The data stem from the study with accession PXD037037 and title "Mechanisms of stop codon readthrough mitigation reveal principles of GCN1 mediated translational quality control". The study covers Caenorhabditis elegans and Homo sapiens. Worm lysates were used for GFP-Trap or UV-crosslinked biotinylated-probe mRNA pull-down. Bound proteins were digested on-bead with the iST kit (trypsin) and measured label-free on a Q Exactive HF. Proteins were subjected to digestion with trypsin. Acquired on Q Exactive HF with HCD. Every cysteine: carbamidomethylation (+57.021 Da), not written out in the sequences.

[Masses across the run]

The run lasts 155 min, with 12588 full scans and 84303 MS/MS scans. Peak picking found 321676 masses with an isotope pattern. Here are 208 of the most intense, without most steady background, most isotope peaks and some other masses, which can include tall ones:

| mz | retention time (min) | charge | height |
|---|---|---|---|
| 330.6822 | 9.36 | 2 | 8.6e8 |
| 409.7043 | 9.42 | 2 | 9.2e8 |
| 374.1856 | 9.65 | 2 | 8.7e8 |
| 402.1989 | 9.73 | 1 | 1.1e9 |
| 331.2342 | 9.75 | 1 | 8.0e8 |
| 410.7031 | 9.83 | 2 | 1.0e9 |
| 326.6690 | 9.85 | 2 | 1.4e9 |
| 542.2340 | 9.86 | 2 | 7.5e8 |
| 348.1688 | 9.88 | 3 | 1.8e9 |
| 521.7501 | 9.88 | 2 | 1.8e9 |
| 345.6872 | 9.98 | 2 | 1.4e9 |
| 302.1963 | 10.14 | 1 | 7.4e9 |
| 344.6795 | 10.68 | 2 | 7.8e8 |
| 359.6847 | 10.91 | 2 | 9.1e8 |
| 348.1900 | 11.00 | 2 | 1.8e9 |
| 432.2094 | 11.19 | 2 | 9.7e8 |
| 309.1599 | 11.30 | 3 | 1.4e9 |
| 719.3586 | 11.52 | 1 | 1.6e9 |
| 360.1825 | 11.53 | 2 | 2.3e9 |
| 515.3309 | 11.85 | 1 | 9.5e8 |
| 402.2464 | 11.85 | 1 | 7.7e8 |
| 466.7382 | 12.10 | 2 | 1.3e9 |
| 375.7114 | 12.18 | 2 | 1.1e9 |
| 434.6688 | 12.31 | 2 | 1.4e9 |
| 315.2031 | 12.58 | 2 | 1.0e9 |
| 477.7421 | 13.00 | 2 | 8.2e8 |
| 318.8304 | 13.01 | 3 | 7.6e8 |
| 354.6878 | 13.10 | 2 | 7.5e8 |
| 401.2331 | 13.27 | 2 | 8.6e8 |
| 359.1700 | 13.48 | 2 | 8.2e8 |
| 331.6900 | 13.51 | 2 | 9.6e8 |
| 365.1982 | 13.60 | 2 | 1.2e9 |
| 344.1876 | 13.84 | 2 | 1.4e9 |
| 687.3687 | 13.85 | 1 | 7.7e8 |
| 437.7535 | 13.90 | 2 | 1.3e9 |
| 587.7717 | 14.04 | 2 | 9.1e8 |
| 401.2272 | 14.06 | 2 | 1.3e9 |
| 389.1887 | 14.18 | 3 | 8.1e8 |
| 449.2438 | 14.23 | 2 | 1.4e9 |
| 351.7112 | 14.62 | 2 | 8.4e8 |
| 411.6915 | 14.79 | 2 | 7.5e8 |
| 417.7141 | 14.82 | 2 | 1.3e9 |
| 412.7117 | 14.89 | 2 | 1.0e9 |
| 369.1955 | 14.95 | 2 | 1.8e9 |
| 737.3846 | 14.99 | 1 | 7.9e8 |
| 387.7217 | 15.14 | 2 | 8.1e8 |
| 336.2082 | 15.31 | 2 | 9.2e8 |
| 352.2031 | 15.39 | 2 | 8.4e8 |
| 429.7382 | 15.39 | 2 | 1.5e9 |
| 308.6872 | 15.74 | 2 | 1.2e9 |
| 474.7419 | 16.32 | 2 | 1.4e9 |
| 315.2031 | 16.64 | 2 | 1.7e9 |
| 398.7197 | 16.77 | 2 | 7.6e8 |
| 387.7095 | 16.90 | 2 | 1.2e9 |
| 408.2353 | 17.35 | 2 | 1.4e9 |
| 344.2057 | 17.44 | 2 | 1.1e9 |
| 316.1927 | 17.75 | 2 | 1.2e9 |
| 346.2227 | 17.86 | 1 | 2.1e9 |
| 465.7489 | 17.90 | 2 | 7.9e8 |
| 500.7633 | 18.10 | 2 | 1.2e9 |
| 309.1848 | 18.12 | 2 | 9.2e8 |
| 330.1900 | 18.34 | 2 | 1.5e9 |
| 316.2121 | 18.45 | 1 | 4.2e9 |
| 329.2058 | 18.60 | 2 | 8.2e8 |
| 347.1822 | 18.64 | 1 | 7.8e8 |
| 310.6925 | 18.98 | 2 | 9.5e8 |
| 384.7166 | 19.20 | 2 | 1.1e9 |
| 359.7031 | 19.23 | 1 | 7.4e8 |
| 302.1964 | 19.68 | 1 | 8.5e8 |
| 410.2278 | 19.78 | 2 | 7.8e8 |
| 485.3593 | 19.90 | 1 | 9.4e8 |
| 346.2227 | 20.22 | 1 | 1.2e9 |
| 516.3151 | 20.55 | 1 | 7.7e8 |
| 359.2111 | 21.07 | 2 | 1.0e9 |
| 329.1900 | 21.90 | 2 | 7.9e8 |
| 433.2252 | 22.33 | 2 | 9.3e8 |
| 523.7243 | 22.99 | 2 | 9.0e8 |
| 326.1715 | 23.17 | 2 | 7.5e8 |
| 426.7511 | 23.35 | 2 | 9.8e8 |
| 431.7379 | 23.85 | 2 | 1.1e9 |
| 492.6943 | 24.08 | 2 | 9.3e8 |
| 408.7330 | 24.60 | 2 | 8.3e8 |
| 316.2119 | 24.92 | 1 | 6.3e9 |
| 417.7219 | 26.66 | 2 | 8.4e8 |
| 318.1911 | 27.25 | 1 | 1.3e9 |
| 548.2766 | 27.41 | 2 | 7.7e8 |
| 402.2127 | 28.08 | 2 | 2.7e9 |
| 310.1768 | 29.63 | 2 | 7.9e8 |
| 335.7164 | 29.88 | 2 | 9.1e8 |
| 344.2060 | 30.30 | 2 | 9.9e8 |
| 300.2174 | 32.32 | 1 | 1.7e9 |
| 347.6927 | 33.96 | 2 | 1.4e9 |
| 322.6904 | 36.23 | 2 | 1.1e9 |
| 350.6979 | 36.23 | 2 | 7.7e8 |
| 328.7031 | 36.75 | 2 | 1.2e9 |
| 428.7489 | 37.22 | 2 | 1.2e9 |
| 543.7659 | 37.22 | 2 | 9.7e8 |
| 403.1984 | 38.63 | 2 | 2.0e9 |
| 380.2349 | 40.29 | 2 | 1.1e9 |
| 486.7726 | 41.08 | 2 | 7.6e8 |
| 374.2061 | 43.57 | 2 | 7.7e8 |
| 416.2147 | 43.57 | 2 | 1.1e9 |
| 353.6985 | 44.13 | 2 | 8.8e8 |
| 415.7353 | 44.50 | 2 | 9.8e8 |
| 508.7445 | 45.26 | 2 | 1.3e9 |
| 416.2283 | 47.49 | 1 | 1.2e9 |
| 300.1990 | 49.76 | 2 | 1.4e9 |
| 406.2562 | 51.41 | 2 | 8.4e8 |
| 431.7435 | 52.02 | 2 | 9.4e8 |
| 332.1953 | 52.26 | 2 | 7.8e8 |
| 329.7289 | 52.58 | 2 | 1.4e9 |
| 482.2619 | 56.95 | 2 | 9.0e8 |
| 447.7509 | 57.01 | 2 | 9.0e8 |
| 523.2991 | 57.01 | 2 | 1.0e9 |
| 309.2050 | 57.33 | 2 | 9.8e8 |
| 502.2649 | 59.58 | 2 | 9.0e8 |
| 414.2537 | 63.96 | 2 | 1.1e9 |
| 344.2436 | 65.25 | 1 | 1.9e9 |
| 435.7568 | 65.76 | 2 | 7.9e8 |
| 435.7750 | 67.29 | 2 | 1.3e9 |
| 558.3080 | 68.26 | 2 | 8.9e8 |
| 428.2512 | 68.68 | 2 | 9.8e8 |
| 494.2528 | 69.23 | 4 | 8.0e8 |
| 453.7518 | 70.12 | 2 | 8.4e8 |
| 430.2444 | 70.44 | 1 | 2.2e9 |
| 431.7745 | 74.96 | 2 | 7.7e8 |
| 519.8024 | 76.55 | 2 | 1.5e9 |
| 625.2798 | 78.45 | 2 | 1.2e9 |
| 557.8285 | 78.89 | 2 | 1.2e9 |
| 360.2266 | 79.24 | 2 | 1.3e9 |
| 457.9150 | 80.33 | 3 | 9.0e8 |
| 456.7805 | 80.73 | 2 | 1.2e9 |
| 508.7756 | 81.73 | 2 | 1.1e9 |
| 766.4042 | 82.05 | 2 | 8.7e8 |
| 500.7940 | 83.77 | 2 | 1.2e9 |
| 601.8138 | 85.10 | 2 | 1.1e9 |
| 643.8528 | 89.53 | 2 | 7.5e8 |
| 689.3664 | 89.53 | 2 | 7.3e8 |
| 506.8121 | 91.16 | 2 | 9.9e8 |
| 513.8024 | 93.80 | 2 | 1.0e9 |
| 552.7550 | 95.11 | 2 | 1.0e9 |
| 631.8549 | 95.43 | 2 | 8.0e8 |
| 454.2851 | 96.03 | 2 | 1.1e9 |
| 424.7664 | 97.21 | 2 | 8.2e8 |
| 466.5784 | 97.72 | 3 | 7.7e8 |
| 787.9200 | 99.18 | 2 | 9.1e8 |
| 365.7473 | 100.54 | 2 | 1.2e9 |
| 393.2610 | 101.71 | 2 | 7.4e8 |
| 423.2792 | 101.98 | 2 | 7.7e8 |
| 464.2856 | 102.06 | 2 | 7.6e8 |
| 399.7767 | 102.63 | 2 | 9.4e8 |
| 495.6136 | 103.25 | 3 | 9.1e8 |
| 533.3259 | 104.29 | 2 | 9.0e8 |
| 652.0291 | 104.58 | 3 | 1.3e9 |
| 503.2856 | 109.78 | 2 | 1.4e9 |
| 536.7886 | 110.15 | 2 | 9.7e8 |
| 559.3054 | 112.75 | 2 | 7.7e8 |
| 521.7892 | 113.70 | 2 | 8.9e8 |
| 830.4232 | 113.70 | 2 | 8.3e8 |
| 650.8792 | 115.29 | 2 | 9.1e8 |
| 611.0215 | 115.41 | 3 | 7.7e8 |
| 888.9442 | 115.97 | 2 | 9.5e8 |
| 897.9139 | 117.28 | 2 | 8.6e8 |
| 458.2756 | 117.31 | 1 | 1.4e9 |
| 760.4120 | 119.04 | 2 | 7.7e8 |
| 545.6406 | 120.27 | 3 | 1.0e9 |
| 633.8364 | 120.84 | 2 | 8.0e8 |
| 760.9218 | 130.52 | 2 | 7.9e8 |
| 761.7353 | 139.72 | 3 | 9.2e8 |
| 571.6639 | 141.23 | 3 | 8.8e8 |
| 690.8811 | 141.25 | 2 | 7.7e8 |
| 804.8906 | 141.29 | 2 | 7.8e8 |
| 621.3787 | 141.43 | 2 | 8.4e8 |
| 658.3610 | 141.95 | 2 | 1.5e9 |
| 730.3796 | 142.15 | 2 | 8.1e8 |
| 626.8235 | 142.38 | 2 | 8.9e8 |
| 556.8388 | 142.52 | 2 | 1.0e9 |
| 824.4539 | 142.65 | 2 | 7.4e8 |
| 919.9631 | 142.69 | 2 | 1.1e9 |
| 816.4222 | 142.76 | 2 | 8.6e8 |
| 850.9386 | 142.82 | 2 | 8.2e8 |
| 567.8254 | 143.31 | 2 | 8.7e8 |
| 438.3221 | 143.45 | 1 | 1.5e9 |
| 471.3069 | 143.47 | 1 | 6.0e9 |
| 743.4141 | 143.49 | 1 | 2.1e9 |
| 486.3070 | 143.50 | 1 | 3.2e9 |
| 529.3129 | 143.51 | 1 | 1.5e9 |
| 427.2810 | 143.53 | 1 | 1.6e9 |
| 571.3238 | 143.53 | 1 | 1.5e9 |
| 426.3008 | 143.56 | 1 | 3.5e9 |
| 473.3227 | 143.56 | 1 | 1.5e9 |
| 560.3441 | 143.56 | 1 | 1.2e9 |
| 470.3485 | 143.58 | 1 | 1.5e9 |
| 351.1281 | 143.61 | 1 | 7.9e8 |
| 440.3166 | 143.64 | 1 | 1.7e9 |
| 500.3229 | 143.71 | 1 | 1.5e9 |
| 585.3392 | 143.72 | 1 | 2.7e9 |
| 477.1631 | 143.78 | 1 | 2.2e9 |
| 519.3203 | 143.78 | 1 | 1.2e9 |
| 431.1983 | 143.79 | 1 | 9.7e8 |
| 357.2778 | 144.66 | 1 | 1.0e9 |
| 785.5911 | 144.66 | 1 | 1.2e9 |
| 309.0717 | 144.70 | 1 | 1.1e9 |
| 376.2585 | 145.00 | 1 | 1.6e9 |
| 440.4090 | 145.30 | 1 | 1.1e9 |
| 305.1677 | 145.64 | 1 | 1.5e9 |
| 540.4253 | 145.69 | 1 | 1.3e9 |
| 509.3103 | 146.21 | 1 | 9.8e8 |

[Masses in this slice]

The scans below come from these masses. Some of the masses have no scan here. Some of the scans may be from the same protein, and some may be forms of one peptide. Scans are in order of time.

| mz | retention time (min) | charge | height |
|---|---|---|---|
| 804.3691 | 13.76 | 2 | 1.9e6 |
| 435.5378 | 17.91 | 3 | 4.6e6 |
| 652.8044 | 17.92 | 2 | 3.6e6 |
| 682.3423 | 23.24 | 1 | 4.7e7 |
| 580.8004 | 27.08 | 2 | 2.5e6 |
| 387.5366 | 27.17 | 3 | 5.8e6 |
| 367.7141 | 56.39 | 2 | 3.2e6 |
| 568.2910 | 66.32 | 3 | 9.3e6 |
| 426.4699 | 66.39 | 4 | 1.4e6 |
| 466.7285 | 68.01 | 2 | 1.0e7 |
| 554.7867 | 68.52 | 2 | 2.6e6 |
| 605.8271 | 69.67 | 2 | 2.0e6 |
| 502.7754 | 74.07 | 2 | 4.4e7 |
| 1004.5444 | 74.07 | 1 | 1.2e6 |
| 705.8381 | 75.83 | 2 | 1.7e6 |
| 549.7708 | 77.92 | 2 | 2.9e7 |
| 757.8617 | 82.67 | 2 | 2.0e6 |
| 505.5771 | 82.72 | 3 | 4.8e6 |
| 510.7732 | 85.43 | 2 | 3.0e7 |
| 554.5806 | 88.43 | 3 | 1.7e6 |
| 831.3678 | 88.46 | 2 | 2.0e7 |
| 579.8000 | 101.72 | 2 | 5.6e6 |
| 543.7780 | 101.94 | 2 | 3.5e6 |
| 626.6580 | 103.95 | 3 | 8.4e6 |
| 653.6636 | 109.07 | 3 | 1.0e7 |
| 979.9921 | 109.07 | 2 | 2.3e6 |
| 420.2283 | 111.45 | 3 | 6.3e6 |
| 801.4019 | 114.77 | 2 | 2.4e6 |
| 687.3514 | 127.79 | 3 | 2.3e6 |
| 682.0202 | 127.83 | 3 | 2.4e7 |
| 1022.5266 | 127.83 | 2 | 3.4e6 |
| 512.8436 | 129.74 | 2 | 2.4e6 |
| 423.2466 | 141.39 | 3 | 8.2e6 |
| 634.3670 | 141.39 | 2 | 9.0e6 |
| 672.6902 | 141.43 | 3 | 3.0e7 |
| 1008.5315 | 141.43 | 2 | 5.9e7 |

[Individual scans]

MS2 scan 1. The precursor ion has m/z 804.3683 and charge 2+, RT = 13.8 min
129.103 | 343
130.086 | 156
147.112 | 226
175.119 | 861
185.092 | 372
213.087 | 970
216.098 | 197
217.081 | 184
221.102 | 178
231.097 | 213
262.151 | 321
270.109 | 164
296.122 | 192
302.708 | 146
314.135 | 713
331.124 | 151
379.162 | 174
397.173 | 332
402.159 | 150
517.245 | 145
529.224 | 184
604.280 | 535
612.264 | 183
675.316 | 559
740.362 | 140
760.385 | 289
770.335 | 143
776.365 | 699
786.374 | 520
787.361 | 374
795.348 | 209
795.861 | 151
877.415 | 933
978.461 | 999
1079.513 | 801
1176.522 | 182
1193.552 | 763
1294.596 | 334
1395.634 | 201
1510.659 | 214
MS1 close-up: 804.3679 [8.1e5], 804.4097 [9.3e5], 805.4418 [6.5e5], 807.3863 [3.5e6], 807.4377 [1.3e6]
Peptide matches: {"PDTTNTTTTASNNNR": "very high, 99%"}
From: Serine/threonine-protein phosphatase 2B catalytic subunit (tax-6, Q0G819)
Peak identities:
175.119  y1
517.245  y4
604.280  y5
675.316  y6
776.365  y7
877.415  y8
978.461  y9
1079.513  y10
1193.552  y11
1294.596  y12
1395.634  y13
1510.659  y14
213.087  b2
314.135  b3
529.224  b5
1176.522  y11-NH3
296.122  b3-H2O
397.173  b4-H2O
612.264  b6-H2O
185.092  a2
795.861  precursor-NH3(2+)
216.098  internal TN
217.081  internal DT

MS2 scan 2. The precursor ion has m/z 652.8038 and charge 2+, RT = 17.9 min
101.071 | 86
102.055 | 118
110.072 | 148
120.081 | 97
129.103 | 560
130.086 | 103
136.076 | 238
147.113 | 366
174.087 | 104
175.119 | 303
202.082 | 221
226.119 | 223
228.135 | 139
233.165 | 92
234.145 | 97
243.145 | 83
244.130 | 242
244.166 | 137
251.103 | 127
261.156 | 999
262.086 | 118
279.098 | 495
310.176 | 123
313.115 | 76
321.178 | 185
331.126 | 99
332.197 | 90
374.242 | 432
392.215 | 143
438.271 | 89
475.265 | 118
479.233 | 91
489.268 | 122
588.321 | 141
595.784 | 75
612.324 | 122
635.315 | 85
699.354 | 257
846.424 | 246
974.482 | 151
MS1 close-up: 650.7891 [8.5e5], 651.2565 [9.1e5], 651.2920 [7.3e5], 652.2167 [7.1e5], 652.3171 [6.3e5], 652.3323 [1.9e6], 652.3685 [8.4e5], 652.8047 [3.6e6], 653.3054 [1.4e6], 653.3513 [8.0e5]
Peptide matches: {"NSEQFSHNSVR": "very high, 99%"}
From: Serine/threonine-protein phosphatase 2B catalytic subunit (tax-6, Q0G819)
Peak identities:
175.119  y1
475.265  y4
612.324  y5
699.354  y6
846.424  y7
974.482  y8
595.784  y10(2+)
202.082  b2
331.126  b3
479.233  y8-NH3(2+)
313.115  b3-H2O
174.087  a2
101.071  imm. Q
102.055  imm. E
110.072  imm. H
120.081  imm. F

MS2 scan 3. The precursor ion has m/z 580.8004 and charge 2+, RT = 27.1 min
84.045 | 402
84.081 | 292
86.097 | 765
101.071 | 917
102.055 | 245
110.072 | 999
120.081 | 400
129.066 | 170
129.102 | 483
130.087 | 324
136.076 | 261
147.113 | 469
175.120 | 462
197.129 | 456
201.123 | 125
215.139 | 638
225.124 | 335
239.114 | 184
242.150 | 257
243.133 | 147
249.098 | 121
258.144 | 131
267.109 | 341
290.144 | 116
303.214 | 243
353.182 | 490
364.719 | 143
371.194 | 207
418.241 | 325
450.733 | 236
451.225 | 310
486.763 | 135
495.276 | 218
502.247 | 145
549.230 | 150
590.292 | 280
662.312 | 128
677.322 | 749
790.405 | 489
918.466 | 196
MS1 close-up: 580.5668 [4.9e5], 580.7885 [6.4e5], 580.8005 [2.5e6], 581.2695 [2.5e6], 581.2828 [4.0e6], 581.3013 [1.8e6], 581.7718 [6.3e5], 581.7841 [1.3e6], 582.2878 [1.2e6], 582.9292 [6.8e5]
Peptide matches: {"ELQLSGDDRK": "very high, 99%"}
From: Cytochrome c oxidase assembly protein COX20, mitochondrial (C26B2.7, Q18196)
Peak identities:
147.113  y1
303.214  y2
418.241  y3
590.292  y5
677.322  y6
790.405  y7
918.466  y8
243.133  b2
371.194  b3
129.102  y1-H2O
130.087  y1-NH3
450.733  y8-H2O(2+)
451.225  y8-NH3(2+)
225.124  b2-H2O
353.182  b3-H2O
102.055  a1
215.139  a2
201.123  internal LS
242.150  internal LQ
258.144  internal LSG
84.045  imm. E-H2O
84.081  imm. K-NH3
86.097  imm. L/I
101.071  imm. Q

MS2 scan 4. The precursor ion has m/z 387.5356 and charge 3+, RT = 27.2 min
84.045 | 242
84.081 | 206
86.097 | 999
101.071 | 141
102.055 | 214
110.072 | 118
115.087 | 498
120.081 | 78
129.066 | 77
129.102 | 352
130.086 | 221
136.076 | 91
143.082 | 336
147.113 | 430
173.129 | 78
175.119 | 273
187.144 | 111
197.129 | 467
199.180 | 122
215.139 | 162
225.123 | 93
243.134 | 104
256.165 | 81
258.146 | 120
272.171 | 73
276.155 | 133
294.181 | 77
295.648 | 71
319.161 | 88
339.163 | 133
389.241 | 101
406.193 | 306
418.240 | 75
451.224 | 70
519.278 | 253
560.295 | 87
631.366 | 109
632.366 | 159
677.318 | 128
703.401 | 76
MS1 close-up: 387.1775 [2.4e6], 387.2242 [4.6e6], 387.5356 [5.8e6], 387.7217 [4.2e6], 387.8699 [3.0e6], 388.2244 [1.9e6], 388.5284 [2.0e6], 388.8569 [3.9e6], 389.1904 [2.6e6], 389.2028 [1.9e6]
Same neutral mass as scan 3, at another charge and at about the same time. The peaks in common include scan 3's b2, y1, y3 and y6.
Peptide matches: {"ELQLSGDDRK": "very high, 99%"}
From: Cytochrome c oxidase assembly protein COX20, mitochondrial (C26B2.7, Q18196)
Peak identities:
147.113  y1
418.240  y3
295.648  y5(2+)
677.318  y6
339.163  y6(2+)
243.134  b2
129.102  y1-H2O
130.086  y1-NH3
451.224  y8-NH3(2+)
225.123  b2-H2O
102.055  a1
215.139  a2
258.146  internal LSG
84.045  imm. E-H2O
84.081  imm. K-NH3
86.097  imm. L/I
101.071  imm. Q

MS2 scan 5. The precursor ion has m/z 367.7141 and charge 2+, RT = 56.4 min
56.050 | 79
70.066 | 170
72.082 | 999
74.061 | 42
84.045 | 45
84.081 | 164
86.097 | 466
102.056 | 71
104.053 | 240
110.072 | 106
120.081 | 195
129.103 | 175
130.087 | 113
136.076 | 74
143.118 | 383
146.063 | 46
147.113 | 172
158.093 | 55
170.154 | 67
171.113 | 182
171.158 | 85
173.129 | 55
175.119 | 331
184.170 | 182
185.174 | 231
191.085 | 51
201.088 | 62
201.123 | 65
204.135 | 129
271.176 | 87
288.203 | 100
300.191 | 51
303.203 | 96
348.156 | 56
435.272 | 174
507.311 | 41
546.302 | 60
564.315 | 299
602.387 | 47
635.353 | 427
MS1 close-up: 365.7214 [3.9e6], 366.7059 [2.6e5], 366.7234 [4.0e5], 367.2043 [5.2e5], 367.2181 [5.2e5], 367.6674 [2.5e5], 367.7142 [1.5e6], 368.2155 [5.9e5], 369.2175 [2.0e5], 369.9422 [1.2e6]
Peptide matches: {"VAVFNGK": "moderate, 65%", "other": "very low, 35%"}
From: Organic anion transporter 3 (SLC22A8, Q8TCC7, Homo sapiens), if the peptide is right
Peak identities:
147.113  y1
204.135  y2
564.315  y5
635.353  y6
171.113  b2
129.103  y1-H2O
130.087  y1-NH3
143.118  a2
72.082  imm. V
84.081  imm. K-NH3
120.081  imm. F

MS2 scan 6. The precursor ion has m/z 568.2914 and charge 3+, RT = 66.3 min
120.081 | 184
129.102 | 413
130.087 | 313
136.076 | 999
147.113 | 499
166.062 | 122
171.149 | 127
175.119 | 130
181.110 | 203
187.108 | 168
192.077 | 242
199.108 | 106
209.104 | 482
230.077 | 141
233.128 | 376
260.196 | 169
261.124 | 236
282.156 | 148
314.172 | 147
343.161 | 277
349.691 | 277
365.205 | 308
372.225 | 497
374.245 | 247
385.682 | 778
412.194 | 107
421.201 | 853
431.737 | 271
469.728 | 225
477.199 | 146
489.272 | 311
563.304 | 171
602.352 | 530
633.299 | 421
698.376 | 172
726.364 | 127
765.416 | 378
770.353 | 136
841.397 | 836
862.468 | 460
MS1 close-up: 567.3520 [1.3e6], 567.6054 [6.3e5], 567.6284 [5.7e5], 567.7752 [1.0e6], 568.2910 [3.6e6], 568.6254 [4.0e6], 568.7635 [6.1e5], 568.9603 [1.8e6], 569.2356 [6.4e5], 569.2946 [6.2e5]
Peptide matches: {"AHRPTYDPYLDNLK": "very high, 99%"}
From: SHSP domain-containing protein (hsp-25, Q17849)
Peak identities:
147.113  y1
260.196  y2
374.245  y3
489.272  y4
602.352  y5
765.416  y6
862.468  y7
431.737  y7(2+)
209.104  b2
365.205  b3
563.304  b5
282.156  b5(2+)
726.364  b6
841.397  b7
421.201  b7(2+)
469.728  b8(2+)
129.102  y1-H2O
130.087  y1-NH3
412.194  b7-H2O(2+)
181.110  a2
698.376  a6
199.108  internal PT
230.077  internal DN
233.128  internal PY-CO
261.124  internal PY
343.161  internal LDN
477.199  internal PTYD
136.076  imm. Y

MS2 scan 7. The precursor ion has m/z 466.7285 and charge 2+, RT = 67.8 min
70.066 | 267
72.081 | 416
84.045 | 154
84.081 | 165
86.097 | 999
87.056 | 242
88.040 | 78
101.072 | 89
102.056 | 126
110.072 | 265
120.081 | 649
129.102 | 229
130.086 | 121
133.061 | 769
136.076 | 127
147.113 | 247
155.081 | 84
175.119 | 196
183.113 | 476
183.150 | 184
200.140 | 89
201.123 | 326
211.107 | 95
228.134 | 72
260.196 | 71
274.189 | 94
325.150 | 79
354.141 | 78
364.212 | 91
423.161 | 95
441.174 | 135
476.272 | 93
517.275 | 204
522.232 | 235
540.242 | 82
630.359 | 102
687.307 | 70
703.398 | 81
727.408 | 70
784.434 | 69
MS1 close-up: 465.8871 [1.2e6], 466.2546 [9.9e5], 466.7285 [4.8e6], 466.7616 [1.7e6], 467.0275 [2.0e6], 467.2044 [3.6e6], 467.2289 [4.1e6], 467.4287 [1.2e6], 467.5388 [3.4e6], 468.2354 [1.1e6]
Peptide matches: {"DTHSVFLN": "very high, 98%"}
From: Dolichyl-diphosphooligosaccharide--protein glycosyltransferase 48 kDa subunit (ostb-1, P45971)
Peak identities:
133.061  y1
354.141  b3
441.174  b4
540.242  b5
687.307  b6
228.134  y2-H2O
423.161  b4-H2O
522.232  b5-H2O
88.040  a1
72.081  imm. V
86.097  imm. L/I
87.056  imm. N
110.072  imm. H
120.081  imm. F

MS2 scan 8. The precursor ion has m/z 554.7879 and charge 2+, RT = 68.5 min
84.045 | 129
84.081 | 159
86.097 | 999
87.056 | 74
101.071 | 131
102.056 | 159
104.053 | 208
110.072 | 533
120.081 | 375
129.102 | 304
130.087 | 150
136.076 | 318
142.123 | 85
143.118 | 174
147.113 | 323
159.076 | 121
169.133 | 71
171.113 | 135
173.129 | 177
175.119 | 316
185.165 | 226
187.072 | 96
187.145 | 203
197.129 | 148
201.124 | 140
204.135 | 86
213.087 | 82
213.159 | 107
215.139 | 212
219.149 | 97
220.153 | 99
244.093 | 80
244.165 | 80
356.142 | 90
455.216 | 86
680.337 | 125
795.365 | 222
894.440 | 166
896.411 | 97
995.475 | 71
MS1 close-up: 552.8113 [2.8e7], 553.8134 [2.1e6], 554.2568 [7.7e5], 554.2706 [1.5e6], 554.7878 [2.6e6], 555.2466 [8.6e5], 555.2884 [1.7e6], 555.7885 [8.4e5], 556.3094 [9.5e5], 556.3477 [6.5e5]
Peptide matches: {"LTVDQVYDR": "very high, 99%"}
From: Serine/threonine-protein phosphatase 2B catalytic subunit (tax-6, Q0G819)
Peak identities:
175.119  y1
680.337  y5
795.365  y6
894.440  y7
995.475  y8
215.139  b2
197.129  b2-H2O
187.145  a2
84.045  imm. Q-NH3
86.097  imm. L/I
101.071  imm. Q
136.076  imm. Y

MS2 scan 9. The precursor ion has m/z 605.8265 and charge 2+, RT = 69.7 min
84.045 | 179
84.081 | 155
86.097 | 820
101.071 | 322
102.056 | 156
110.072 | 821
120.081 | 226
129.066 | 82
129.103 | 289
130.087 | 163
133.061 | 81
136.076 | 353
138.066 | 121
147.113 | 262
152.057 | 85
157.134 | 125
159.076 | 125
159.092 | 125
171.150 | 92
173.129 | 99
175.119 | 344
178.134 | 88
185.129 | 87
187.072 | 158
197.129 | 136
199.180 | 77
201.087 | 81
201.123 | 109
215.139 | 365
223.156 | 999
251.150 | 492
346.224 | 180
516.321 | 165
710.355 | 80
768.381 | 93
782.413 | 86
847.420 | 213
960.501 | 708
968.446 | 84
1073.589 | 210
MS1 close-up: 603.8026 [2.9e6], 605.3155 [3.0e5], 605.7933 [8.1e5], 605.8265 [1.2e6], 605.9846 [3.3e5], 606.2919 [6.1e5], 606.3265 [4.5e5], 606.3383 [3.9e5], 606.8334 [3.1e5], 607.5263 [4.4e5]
Peptide matches: {"HIISEDVLER": "very high, 99%"}
From: PRELI/MSF1 domain-containing protein (prel-1, Q17476)
Peak identities:
175.119  y1
516.321  y4
847.420  y7
960.501  y8
1073.589  y9
251.150  b2
346.224  b3-H2O
223.156  a2
173.129  internal IS-CO
201.123  internal IS
84.045  imm. E-H2O
86.097  imm. L/I
102.056  imm. E
110.072  imm. H

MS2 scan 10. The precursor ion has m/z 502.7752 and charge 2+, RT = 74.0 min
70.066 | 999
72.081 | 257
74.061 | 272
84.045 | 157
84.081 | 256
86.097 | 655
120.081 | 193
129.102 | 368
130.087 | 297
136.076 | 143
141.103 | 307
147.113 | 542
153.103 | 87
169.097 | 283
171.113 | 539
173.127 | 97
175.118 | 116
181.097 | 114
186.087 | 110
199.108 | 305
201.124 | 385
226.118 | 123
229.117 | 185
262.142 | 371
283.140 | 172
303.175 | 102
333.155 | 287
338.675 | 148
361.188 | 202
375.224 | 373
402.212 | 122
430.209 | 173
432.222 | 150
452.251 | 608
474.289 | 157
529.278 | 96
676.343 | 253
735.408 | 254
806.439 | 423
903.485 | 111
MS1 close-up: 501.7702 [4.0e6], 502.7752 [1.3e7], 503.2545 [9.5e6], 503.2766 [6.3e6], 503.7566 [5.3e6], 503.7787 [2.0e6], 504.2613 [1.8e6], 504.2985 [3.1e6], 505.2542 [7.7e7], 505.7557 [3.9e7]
Peptide matches: {"TPANFVLDK": "very high, 99%"}
From: Probable ADP-dependent glucokinase (C50D2.7, Q86S40)
Peak identities:
147.113  y1
262.142  y2
375.224  y3
474.289  y4
735.408  y6
806.439  y7
903.485  y8
452.251  y8(2+)
199.108  b2
129.102  y1-H2O
130.087  y1-NH3
181.097  b2-H2O
74.061  a1
171.113  a2
141.103  internal PA-CO
169.097  internal PA
186.087  internal AN
201.124  internal LD-CO
229.117  internal LD
283.140  internal PAN
333.155  internal ANF
361.188  internal NFV
430.209  internal PANF
432.222  internal ANFV
529.278  internal PANFV
70.066  imm. P
72.081  imm. V
84.081  imm. K-NH3
86.097  imm. L/I
120.081  imm. F

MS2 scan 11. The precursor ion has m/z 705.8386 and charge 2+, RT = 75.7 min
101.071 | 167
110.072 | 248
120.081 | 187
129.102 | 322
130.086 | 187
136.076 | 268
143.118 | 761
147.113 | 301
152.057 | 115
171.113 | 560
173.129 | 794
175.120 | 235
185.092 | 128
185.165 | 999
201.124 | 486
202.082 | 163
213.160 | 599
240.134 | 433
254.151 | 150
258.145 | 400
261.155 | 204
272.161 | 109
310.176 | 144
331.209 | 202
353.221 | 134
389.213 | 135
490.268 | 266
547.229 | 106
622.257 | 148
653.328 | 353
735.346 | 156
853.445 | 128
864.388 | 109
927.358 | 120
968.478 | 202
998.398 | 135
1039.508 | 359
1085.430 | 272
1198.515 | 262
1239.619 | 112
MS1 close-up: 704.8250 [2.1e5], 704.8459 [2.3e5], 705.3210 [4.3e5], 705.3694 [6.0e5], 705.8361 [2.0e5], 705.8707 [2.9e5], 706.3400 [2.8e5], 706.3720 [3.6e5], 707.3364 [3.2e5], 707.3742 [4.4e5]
Peptide matches: {"LVLSADEEDEYK": "very high, 99%"}
From: Helicase SKI2W (skih-2, Q19103)
Peak identities:
147.113  y1
310.176  y2
927.358  y7
998.398  y8
1085.430  y9
1198.515  y10
213.160  b2
129.102  y1-H2O
130.086  y1-NH3
185.165  a2
254.151  internal LSA-H2O
272.161  internal LSA
136.076  imm. Y

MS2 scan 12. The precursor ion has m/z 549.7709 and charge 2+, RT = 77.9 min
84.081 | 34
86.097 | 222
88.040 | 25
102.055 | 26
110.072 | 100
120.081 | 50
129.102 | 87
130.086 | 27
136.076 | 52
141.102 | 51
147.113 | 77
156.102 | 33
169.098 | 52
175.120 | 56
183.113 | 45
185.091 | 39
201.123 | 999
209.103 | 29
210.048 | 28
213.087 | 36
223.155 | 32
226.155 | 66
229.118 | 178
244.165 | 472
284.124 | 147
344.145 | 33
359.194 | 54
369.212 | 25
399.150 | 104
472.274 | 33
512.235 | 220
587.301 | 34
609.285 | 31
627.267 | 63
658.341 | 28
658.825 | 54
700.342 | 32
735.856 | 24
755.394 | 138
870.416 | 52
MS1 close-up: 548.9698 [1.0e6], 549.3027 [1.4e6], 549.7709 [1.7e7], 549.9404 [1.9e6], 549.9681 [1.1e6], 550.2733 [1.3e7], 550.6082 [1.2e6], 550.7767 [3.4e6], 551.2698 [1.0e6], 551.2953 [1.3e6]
Peptide matches: {"DIDPADIDPK": "very high, 99%"}
From: INSulin related (ins-19, Q71UE4)
Peak identities:
147.113  y1
244.165  y2
359.194  y3
472.274  y4
587.301  y5
658.341  y6
755.394  y7
870.416  y8
229.118  b2
344.145  b3
512.235  b5
627.267  b6
129.102  y1-H2O
130.086  y1-NH3
226.155  y2-H2O
88.040  a1
201.123  a2
141.102  internal PA-CO
169.098  internal PA
185.091  internal DP-CO
213.087  internal DP
284.124  internal DPA
399.150  internal DPAD
609.285  internal PADIDP
84.081  imm. K-NH3
86.097  imm. L/I

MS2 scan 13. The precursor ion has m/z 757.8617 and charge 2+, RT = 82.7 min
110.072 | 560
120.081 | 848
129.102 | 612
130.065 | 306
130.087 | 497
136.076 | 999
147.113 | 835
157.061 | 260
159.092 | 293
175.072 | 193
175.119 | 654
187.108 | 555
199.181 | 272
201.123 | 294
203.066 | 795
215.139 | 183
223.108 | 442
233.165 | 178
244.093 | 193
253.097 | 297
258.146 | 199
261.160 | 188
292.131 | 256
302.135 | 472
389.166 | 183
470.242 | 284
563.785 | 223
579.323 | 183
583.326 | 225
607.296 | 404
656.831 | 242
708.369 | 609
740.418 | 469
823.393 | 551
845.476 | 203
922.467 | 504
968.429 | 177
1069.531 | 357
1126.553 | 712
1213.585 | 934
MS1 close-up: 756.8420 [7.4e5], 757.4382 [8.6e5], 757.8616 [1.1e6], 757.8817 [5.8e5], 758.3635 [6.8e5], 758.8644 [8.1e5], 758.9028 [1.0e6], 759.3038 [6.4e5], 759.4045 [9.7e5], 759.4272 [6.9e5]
Peptide matches: {"SDVSGFVDERFEK": "very high, 99%"}
From: Beta-lactamase-related domain-containing protein (lact-3, Q21569)
Peak identities:
147.113  y1
579.323  y4
708.369  y5
823.393  y6
922.467  y7
1069.531  y8
1126.553  y9
563.785  y9(2+)
1213.585  y10
607.296  y10(2+)
656.831  y11(2+)
203.066  b2
302.135  b3
389.166  b4
129.102  y1-H2O
130.087  y1-NH3
258.146  y2-H2O
175.072  a2
187.108  internal VS
292.131  internal SGF
120.081  imm. F

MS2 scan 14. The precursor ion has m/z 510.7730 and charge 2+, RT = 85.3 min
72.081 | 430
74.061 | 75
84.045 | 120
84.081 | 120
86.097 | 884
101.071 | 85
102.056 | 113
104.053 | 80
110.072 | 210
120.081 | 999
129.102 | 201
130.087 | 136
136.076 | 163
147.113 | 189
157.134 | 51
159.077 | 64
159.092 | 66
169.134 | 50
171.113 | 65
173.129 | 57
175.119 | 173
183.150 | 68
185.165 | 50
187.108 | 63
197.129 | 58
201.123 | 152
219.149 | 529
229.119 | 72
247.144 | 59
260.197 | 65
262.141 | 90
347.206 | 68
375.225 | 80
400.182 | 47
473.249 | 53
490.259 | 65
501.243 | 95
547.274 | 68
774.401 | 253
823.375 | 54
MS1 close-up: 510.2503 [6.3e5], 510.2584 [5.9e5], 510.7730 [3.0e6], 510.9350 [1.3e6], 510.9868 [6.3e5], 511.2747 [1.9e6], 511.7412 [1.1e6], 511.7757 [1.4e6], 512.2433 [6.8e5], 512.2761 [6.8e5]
Relative to scan 10, this peptide measures about 16.00 Da heavier. The peaks in common include scan 10's y1, y2 and y3.
Peptide matches: {"TP(+15.99)ANFVLDK": "low, 60%", "other": "low, 40%"}
From: Probable ADP-dependent glucokinase (C50D2.7, Q86S40), if the peptide is right
Peak identities:
147.113  y1
262.141  y2
375.225  y3
400.182  b4
129.102  y1-H2O
130.087  y1-NH3
74.061  a1
187.108  a2
201.123  internal LD-CO
219.149  internal FV-CO
229.119  internal LD
247.144  internal FV
72.081  imm. V
84.081  imm. K-NH3
86.097  imm. L/I
120.081  imm. F

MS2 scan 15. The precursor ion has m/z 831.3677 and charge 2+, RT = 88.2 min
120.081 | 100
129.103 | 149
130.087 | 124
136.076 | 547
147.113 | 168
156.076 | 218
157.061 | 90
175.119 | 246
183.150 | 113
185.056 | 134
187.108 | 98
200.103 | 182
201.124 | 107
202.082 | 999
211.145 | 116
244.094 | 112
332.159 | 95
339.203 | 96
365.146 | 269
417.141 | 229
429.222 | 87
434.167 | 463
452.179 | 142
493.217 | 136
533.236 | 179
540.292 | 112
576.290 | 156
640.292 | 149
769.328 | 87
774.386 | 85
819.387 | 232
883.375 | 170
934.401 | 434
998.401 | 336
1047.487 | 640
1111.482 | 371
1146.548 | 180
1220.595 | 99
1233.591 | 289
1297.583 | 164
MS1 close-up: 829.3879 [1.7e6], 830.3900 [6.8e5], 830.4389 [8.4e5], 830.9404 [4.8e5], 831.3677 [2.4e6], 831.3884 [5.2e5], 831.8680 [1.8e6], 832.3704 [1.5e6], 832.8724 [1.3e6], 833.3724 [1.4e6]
Peptide matches: {"SNYSVIDNEFGNM(+15.99)R": "very high, 99%"}
From: SHSP domain-containing protein (hsp-25, Q17849)
Peak identities:
175.119  y1
493.217  y4
640.292  y5
769.328  y6
883.375  y7
998.401  y8
1111.482  y9
1297.583  y11
202.082  b2
365.146  b3
452.179  b4
429.222  y4-CH4SO
576.290  y5-CH4SO
934.401  y8-CH4SO
1047.487  y9-CH4SO
1146.548  y10-CH4SO
1233.591  y11-CH4SO
185.056  b2-NH3
434.167  b4-H2O
533.236  b5-H2O
187.108  internal SV
244.094  internal NE
120.081  imm. F
136.076  imm. Y

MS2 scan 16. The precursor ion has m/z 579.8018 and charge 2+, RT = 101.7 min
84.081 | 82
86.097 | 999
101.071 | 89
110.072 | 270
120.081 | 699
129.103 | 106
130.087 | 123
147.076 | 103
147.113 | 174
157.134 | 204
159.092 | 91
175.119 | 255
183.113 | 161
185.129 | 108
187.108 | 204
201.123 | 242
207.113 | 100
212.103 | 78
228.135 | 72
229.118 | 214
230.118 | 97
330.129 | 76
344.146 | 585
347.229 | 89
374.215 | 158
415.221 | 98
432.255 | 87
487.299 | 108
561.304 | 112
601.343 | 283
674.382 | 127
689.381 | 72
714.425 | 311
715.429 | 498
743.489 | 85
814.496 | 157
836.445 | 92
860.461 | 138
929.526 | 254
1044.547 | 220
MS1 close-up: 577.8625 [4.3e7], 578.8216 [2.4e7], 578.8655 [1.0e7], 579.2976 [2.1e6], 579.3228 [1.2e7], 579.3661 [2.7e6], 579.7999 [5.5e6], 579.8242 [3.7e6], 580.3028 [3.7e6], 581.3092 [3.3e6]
Peptide matches: {"NPSWLEAVSR": "very high, 99%"}
From: Beta-lactamase-related domain-containing protein (lact-3, Q21569)
Peak identities:
175.119  y1
432.255  y4
561.304  y5
674.382  y6
860.461  y7
1044.547  y9
212.103  b2
86.097  imm. L/I
159.092  imm. W
Probable second peptide in the scan: LDDVLNLAQR (2+, m/z 578.82): b2 229.118, b3 344.146, y3 374.215, y4 487.299, y5 601.343, y6 714.425

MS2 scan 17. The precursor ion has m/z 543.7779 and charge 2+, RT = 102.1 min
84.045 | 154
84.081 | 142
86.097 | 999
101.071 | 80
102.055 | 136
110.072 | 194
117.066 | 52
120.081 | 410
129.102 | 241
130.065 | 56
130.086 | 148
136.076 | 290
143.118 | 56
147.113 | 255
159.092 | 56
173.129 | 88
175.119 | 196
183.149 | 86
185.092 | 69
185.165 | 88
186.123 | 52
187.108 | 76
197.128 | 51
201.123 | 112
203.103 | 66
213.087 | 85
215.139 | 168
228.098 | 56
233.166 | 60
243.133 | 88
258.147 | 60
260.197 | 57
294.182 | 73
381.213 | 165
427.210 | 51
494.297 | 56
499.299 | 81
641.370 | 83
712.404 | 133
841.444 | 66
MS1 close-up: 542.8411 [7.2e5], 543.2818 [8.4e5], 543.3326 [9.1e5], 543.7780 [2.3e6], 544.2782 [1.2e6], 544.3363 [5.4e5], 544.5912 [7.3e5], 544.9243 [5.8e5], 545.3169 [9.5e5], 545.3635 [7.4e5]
Peptide matches: {"GSTEAFLSFK": "very high, 99%"}
From: NUP160 middle TPR domain-containing protein (npp-6, Q8T8M4)
Peak identities:
147.113  y1
294.182  y2
381.213  y3
494.297  y4
641.370  y5
712.404  y6
841.444  y7
129.102  y1-H2O
130.086  y1-NH3
228.098  b3-H2O
117.066  a2
173.129  internal LS-CO
201.123  internal LS
84.045  imm. E-H2O
84.081  imm. K-NH3
86.097  imm. L/I
102.055  imm. E
120.081  imm. F

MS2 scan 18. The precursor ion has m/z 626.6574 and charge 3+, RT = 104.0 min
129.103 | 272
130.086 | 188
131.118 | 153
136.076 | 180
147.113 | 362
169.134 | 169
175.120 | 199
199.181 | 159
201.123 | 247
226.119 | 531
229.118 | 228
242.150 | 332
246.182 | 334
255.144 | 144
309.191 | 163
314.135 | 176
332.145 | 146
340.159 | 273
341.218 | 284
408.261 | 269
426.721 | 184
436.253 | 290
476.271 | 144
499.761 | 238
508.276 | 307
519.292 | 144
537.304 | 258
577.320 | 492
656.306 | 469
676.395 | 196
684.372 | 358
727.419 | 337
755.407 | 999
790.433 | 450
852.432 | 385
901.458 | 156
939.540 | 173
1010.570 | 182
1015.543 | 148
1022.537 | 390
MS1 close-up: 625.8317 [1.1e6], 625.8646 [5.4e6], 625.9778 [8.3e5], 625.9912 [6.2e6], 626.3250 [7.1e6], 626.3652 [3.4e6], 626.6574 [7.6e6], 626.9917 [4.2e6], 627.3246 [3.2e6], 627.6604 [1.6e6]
Peptide matches: {"LDVDYHIGLPVSEQHR": "high, 90%"}
From: Beta-lactamase-related domain-containing protein (lact-3, Q21569)
Peak identities:
175.120  y1
656.306  y5
852.432  y7
426.721  y7(2+)
1022.537  y9
229.118  b2
201.123  a2
136.076  imm. Y

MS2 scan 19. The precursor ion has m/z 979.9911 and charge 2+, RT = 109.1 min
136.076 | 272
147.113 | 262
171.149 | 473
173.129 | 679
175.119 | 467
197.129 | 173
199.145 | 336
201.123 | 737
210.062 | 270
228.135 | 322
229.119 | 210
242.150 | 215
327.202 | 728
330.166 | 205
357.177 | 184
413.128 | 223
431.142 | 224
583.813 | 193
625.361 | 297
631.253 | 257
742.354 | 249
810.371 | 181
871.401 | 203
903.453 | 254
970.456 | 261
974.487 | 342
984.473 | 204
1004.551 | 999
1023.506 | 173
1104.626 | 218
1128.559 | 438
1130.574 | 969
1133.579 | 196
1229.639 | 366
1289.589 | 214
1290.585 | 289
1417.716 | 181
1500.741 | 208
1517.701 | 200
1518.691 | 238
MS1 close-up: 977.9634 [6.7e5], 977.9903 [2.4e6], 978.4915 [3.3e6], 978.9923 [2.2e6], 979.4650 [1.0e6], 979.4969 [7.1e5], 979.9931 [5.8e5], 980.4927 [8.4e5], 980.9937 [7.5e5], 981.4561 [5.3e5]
Peptide matches: {"TVEEGDVVGVAYDHVELK": "very high, 99%"}
From: SPRY domain-containing protein 7 (CELE_F18H3.1, Q19577)
Peak identities:
147.113  y1
625.361  y5
903.453  y7
974.487  y8
1130.574  y10
1229.639  y11
1500.741  y14
201.123  b2
330.166  b3
631.253  b6
871.401  y16-NH3(2+)
173.129  a2
228.135  internal GVA
327.202  internal VGVA
136.076  imm. Y

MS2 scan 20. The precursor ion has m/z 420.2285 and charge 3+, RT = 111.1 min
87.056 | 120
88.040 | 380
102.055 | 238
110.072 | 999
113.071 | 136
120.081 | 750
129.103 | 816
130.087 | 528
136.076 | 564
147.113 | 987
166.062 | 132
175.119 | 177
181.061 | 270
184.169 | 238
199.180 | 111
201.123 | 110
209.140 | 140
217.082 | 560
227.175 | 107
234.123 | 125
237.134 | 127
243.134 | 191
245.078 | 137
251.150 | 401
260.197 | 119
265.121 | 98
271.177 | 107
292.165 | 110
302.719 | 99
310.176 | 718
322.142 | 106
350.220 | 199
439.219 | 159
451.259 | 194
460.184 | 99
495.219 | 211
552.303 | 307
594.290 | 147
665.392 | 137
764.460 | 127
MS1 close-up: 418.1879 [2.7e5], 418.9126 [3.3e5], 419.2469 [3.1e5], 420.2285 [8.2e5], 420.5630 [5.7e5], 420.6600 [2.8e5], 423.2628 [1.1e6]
Peptide matches: {"DELHVILEYK": "very high, 99%"}
From: Probable ADP-dependent glucokinase (C50D2.7, Q86S40)
Peak identities:
147.113  y1
310.176  y2
439.219  y3
552.303  y4
665.392  y5
764.460  y6
451.259  y7(2+)
245.078  b2
495.219  b4
594.290  b5
129.103  y1-H2O
130.087  y1-NH3
292.165  y2-H2O
88.040  a1
217.082  a2
199.180  internal IL-CO
209.140  internal HV-CO
227.175  internal IL
237.134  internal HV
243.134  internal EL
251.150  internal LH
350.220  internal LHV
102.055  imm. E
110.072  imm. H
136.076  imm. Y

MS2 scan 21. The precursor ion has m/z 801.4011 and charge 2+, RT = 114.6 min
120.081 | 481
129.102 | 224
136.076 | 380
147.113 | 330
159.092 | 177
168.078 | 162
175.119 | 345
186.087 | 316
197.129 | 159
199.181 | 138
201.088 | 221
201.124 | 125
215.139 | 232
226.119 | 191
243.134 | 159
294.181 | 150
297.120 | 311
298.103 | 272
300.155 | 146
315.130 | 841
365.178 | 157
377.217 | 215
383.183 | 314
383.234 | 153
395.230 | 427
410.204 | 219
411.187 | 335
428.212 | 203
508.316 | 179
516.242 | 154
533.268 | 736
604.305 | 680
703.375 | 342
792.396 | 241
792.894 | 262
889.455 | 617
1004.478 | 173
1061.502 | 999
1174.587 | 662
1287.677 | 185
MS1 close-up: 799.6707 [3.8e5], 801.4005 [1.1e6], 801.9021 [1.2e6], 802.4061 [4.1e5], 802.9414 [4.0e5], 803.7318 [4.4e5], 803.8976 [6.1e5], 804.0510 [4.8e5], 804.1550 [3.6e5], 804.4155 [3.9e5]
Peptide matches: {"QGEILGDWVAPSSSR": "very high, 99%"}
From: Probable ADP-dependent glucokinase (C50D2.7, Q86S40)
Peak identities:
175.119  y1
533.268  y5
604.305  y6
703.375  y7
889.455  y8
1004.478  y9
1061.502  y10
1174.587  y11
1287.677  y12
186.087  b2
315.130  b3
428.212  b4
516.242  y5-NH3
168.078  b2-H2O
297.120  b3-H2O
298.103  b3-NH3
410.204  b4-H2O
411.187  b4-NH3
792.396  precursor-H2O(2+)
792.894  precursor-NH3(2+)
215.139  internal EI-CO
243.134  internal EI
300.155  internal GEI
159.092  imm. W

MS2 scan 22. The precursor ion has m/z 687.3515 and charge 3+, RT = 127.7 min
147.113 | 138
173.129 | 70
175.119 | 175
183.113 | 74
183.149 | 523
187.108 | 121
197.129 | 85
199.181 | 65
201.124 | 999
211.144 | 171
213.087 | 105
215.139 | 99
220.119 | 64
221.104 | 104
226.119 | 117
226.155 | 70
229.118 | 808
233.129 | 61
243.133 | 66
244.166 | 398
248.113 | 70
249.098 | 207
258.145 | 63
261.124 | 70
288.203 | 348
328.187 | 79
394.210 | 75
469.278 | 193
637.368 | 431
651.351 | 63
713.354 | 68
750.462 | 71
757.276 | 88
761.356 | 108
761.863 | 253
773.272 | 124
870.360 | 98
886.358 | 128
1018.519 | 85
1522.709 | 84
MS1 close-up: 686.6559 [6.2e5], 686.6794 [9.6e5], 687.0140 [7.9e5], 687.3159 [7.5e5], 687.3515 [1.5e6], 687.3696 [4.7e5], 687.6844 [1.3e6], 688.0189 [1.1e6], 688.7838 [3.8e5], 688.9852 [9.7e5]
Peptide matches: {"DLVPIP(+15.99)DYDEHIPAPQPK": "very low, 25%", "DLVPIPDYDEH(+15.99)IPAPQPK": "very low, 10%", "other": "moderate, 65%"}
The fragments leave the site open.
From: V-type proton ATPase 116 kDa subunit a 3 (vha-6, G5EGP4), if the peptide is right
Peak identities, assuming the first:
147.113  y1
244.166  y2
469.278  y4
637.368  y6
1522.709  y13
761.863  y13(2+)
229.118  b2
328.187  b3
226.155  y2-H2O
201.124  a2
183.149  internal PI-CO
197.129  internal VP
211.144  internal PI
226.119  internal PQ
394.210  internal PAPQ
773.272  internal P(+15.99)DYDEH

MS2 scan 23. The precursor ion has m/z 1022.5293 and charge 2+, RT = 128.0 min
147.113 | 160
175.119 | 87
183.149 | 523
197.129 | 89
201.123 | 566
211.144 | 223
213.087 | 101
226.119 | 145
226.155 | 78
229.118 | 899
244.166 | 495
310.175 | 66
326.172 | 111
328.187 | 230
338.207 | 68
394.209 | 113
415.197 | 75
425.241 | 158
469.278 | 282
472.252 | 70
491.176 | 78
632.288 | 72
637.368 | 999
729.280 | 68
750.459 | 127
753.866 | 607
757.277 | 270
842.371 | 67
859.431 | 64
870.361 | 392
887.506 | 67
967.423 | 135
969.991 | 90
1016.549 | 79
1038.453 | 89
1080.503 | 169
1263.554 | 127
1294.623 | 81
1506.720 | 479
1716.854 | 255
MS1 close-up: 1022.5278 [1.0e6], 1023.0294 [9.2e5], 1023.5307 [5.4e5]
Peptide matches: {"DLVPIPDYDEHIPAPQPK": "very high, 99%"}
From: V-type proton ATPase 116 kDa subunit a 3 (vha-6, G5EGP4)
Peak identities:
147.113  y1
244.166  y2
469.278  y4
637.368  y6
750.459  y7
887.506  y8
1016.549  y9
1506.720  y13
753.866  y13(2+)
1716.854  y15
229.118  b2
328.187  b3
425.241  b4
226.155  y2-H2O
310.175  b3-H2O
201.123  a2
183.149  internal PI-CO
197.129  internal VP
211.144  internal PI
213.087  internal PD
226.119  internal PQ
326.172  internal IPD
394.209  internal PAPQ
491.176  internal PDYD
757.277  internal PDYDEH

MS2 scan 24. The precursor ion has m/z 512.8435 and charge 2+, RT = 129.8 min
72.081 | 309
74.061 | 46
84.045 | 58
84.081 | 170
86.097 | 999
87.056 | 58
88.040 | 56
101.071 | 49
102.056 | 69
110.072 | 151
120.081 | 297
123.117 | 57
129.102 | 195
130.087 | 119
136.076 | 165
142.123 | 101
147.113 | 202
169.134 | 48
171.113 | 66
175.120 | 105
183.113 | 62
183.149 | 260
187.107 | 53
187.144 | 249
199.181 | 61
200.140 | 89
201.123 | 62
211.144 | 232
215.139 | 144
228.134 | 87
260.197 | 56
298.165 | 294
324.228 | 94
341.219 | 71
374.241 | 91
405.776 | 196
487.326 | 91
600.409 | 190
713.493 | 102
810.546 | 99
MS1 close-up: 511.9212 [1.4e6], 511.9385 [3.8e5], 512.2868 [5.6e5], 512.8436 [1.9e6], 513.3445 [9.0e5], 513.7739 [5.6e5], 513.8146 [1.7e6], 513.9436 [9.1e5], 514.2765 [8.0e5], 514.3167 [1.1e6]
Peptide matches: {"ITPLIINLK": "very high, 99%"}
From: Beta-1,3-galactosyltransferase sqv-2 (sqv-2, Q9N491)
Peak identities:
147.113  y1
260.197  y2
374.241  y3
487.326  y4
600.409  y5
713.493  y6
810.546  y7
405.776  y7(2+)
215.139  b2
129.102  y1-H2O
130.087  y1-NH3
187.144  a2
183.149  internal PL-CO
200.140  internal IN-CO
211.144  internal PL
228.134  internal IN
324.228  internal PLI
341.219  internal IIN
74.061  imm. T
84.081  imm. K-NH3
86.097  imm. L/I
87.056  imm. N

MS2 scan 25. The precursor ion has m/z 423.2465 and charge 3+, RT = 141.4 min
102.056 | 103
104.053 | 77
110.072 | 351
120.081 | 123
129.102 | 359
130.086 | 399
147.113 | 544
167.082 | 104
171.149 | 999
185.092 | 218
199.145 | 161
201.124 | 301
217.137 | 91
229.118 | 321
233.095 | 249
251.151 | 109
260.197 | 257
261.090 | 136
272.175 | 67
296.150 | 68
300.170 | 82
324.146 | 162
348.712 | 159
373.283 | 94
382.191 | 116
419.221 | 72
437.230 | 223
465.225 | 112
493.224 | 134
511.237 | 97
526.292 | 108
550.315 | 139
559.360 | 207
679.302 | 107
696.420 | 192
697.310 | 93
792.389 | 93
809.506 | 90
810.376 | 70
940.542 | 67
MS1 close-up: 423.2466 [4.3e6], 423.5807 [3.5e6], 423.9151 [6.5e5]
Peptide matches: {"VVEMLHWLLK": "very high, 99%"}
From: Probable ADP-dependent glucokinase (C50D2.7, Q86S40)
Peak identities:
147.113  y1
260.197  y2
373.283  y3
559.360  y4
696.420  y5
348.712  y5(2+)
809.506  y6
940.542  y7
199.145  b2
129.102  y1-H2O
130.086  y1-NH3
526.292  y8-H2O(2+)
171.149  a2
201.124  internal VE-CO
229.118  internal VE
233.095  internal EM-CO
251.151  internal LH
261.090  internal EM
272.175  internal WL-CO
296.150  internal HW-CO
300.170  internal WL
324.146  internal HW
382.191  internal MLH
437.230  internal LHW
511.237  internal EMLH
550.315  internal LHWL
102.056  imm. E
104.053  imm. M
110.072  imm. H

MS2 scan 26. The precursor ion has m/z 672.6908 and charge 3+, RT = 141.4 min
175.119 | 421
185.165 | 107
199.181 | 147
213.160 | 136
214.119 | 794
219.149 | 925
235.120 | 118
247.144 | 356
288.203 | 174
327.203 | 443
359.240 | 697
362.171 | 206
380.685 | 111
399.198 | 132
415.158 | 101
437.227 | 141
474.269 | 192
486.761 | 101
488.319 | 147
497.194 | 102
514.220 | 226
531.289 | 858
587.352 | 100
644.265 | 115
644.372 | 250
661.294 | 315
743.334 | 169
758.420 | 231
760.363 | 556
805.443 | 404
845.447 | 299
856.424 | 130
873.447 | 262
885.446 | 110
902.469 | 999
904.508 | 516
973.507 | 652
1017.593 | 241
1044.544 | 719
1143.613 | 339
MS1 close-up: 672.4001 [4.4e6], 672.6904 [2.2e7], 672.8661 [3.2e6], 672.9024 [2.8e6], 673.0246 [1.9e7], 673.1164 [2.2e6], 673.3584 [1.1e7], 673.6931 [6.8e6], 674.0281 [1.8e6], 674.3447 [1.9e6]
Peptide matches: {"FVDAGGNVLVAAGSNIGDALR": "very high, 99%"}
From: Dolichyl-diphosphooligosaccharide--protein glycosyltransferase 48 kDa subunit (ostb-1, P45971)
Peak identities:
175.119  y1
288.203  y2
359.240  y3
474.269  y4
531.289  y5
644.372  y6
758.420  y7
845.447  y8
902.469  y9
973.507  y10
1044.544  y11
1143.613  y12
247.144  b2
362.171  b3
661.294  b7
760.363  b8
873.447  b9
644.265  b7-NH3
743.334  b8-NH3
856.424  b9-NH3
219.149  a2
185.165  internal VL-CO
213.160  internal VL
214.119  internal NV
327.203  internal NVL

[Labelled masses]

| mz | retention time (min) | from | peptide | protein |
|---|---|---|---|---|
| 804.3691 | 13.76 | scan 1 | PDTTNTTTTASNNNR | tax-6 |
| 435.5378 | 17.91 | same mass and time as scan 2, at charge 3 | NSEQFSHNSVR | tax-6 |
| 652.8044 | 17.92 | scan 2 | NSEQFSHNSVR | tax-6 |
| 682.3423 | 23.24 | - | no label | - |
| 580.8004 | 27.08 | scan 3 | ELQLSGDDRK | C26B2.7 |
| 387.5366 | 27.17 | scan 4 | ELQLSGDDRK | C26B2.7 |
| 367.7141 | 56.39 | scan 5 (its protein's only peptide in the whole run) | VAVFNGK (uncertain) | SLC22A8, if the peptide is right (rests on one peptide) |
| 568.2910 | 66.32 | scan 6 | AHRPTYDPYLDNLK | hsp-25 |
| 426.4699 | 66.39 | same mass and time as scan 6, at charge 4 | AHRPTYDPYLDNLK | hsp-25 |
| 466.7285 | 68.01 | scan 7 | DTHSVFLN | ostb-1 |
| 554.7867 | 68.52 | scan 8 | LTVDQVYDR | tax-6 |
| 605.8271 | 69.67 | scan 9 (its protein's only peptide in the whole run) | HIISEDVLER | prel-1 (rests on one peptide) |
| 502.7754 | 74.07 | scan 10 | TPANFVLDK | C50D2.7 |
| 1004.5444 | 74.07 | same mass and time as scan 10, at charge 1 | TPANFVLDK | C50D2.7 |
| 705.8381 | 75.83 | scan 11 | LVLSADEEDEYK | skih-2 |
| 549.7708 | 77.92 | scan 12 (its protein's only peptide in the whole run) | DIDPADIDPK | ins-19 (rests on one peptide) |
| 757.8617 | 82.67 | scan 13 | SDVSGFVDERFEK | lact-3 |
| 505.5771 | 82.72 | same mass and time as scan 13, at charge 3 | SDVSGFVDERFEK | lact-3 |
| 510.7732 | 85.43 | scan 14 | TP(+15.99)ANFVLDK (uncertain) | C50D2.7, if the peptide is right |
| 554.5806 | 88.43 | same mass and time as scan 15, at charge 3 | SNYSVIDNEFGNM(+15.99)R | hsp-25 |
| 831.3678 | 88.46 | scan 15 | SNYSVIDNEFGNM(+15.99)R | hsp-25 |
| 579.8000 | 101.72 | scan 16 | NPSWLEAVSR | lact-3 |
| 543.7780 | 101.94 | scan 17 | GSTEAFLSFK | npp-6 |
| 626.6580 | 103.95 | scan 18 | LDVDYHIGLPVSEQHR | lact-3 |
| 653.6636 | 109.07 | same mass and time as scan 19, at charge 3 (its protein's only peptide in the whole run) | TVEEGDVVGVAYDHVELK | SPRY domain-containing protein 7 (Q19577) (rests on one peptide) |
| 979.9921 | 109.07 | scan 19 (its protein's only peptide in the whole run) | TVEEGDVVGVAYDHVELK | SPRY domain-containing protein 7 (Q19577) (rests on one peptide) |
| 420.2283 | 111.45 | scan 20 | DELHVILEYK | C50D2.7 |
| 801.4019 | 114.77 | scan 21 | QGEILGDWVAPSSSR | C50D2.7 |
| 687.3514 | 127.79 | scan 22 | DLVPIP(+15.99)DYDEHIPAPQPK (only a guess) | vha-6, if the peptide is right |
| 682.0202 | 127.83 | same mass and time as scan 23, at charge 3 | DLVPIPDYDEHIPAPQPK | vha-6 |
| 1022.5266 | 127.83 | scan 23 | DLVPIPDYDEHIPAPQPK | vha-6 |
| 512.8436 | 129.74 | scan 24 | ITPLIINLK | sqv-2 |
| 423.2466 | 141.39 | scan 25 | VVEMLHWLLK | C50D2.7 |
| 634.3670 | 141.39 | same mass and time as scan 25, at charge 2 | VVEMLHWLLK | C50D2.7 |
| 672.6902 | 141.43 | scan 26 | FVDAGGNVLVAAGSNIGDALR | ostb-1 |
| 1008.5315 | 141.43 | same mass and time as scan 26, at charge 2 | FVDAGGNVLVAAGSNIGDALR | ostb-1 |

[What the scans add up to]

- Scans 1, 2 and 8: 3 peptides of Serine/threonine-protein phosphatase 2B catalytic subunit (tax-6, Q0G819). These scans cover residues 14-28, 53-61 and 269-279 of its 542 residues.
- Scans 6 and 15: 2 peptides of SHSP domain-containing protein (hsp-25, Q17849). These scans cover residues 25-38 and 113-126 of its 219 residues.
- Scans 7 and 26: 2 peptides of Dolichyl-diphosphooligosaccharide--protein glycosyltransferase 48 kDa subunit (ostb-1, P45971). These scans cover residues 34-41 and 95-115 of its 445 residues.
- Scans 10, 20, 21 and 25: 4 peptides of Probable ADP-dependent glucokinase (C50D2.7, Q86S40). These scans cover residues 197-221, 348-357 and 430-438 of its 502 residues. Scan 14 may belong here too.
- Scans 13, 16 and 18: 3 peptides of Beta-lactamase-related domain-containing protein (lact-3, Q21569). These scans cover residues 34-46, 225-240 and 284-293 of its 431 residues.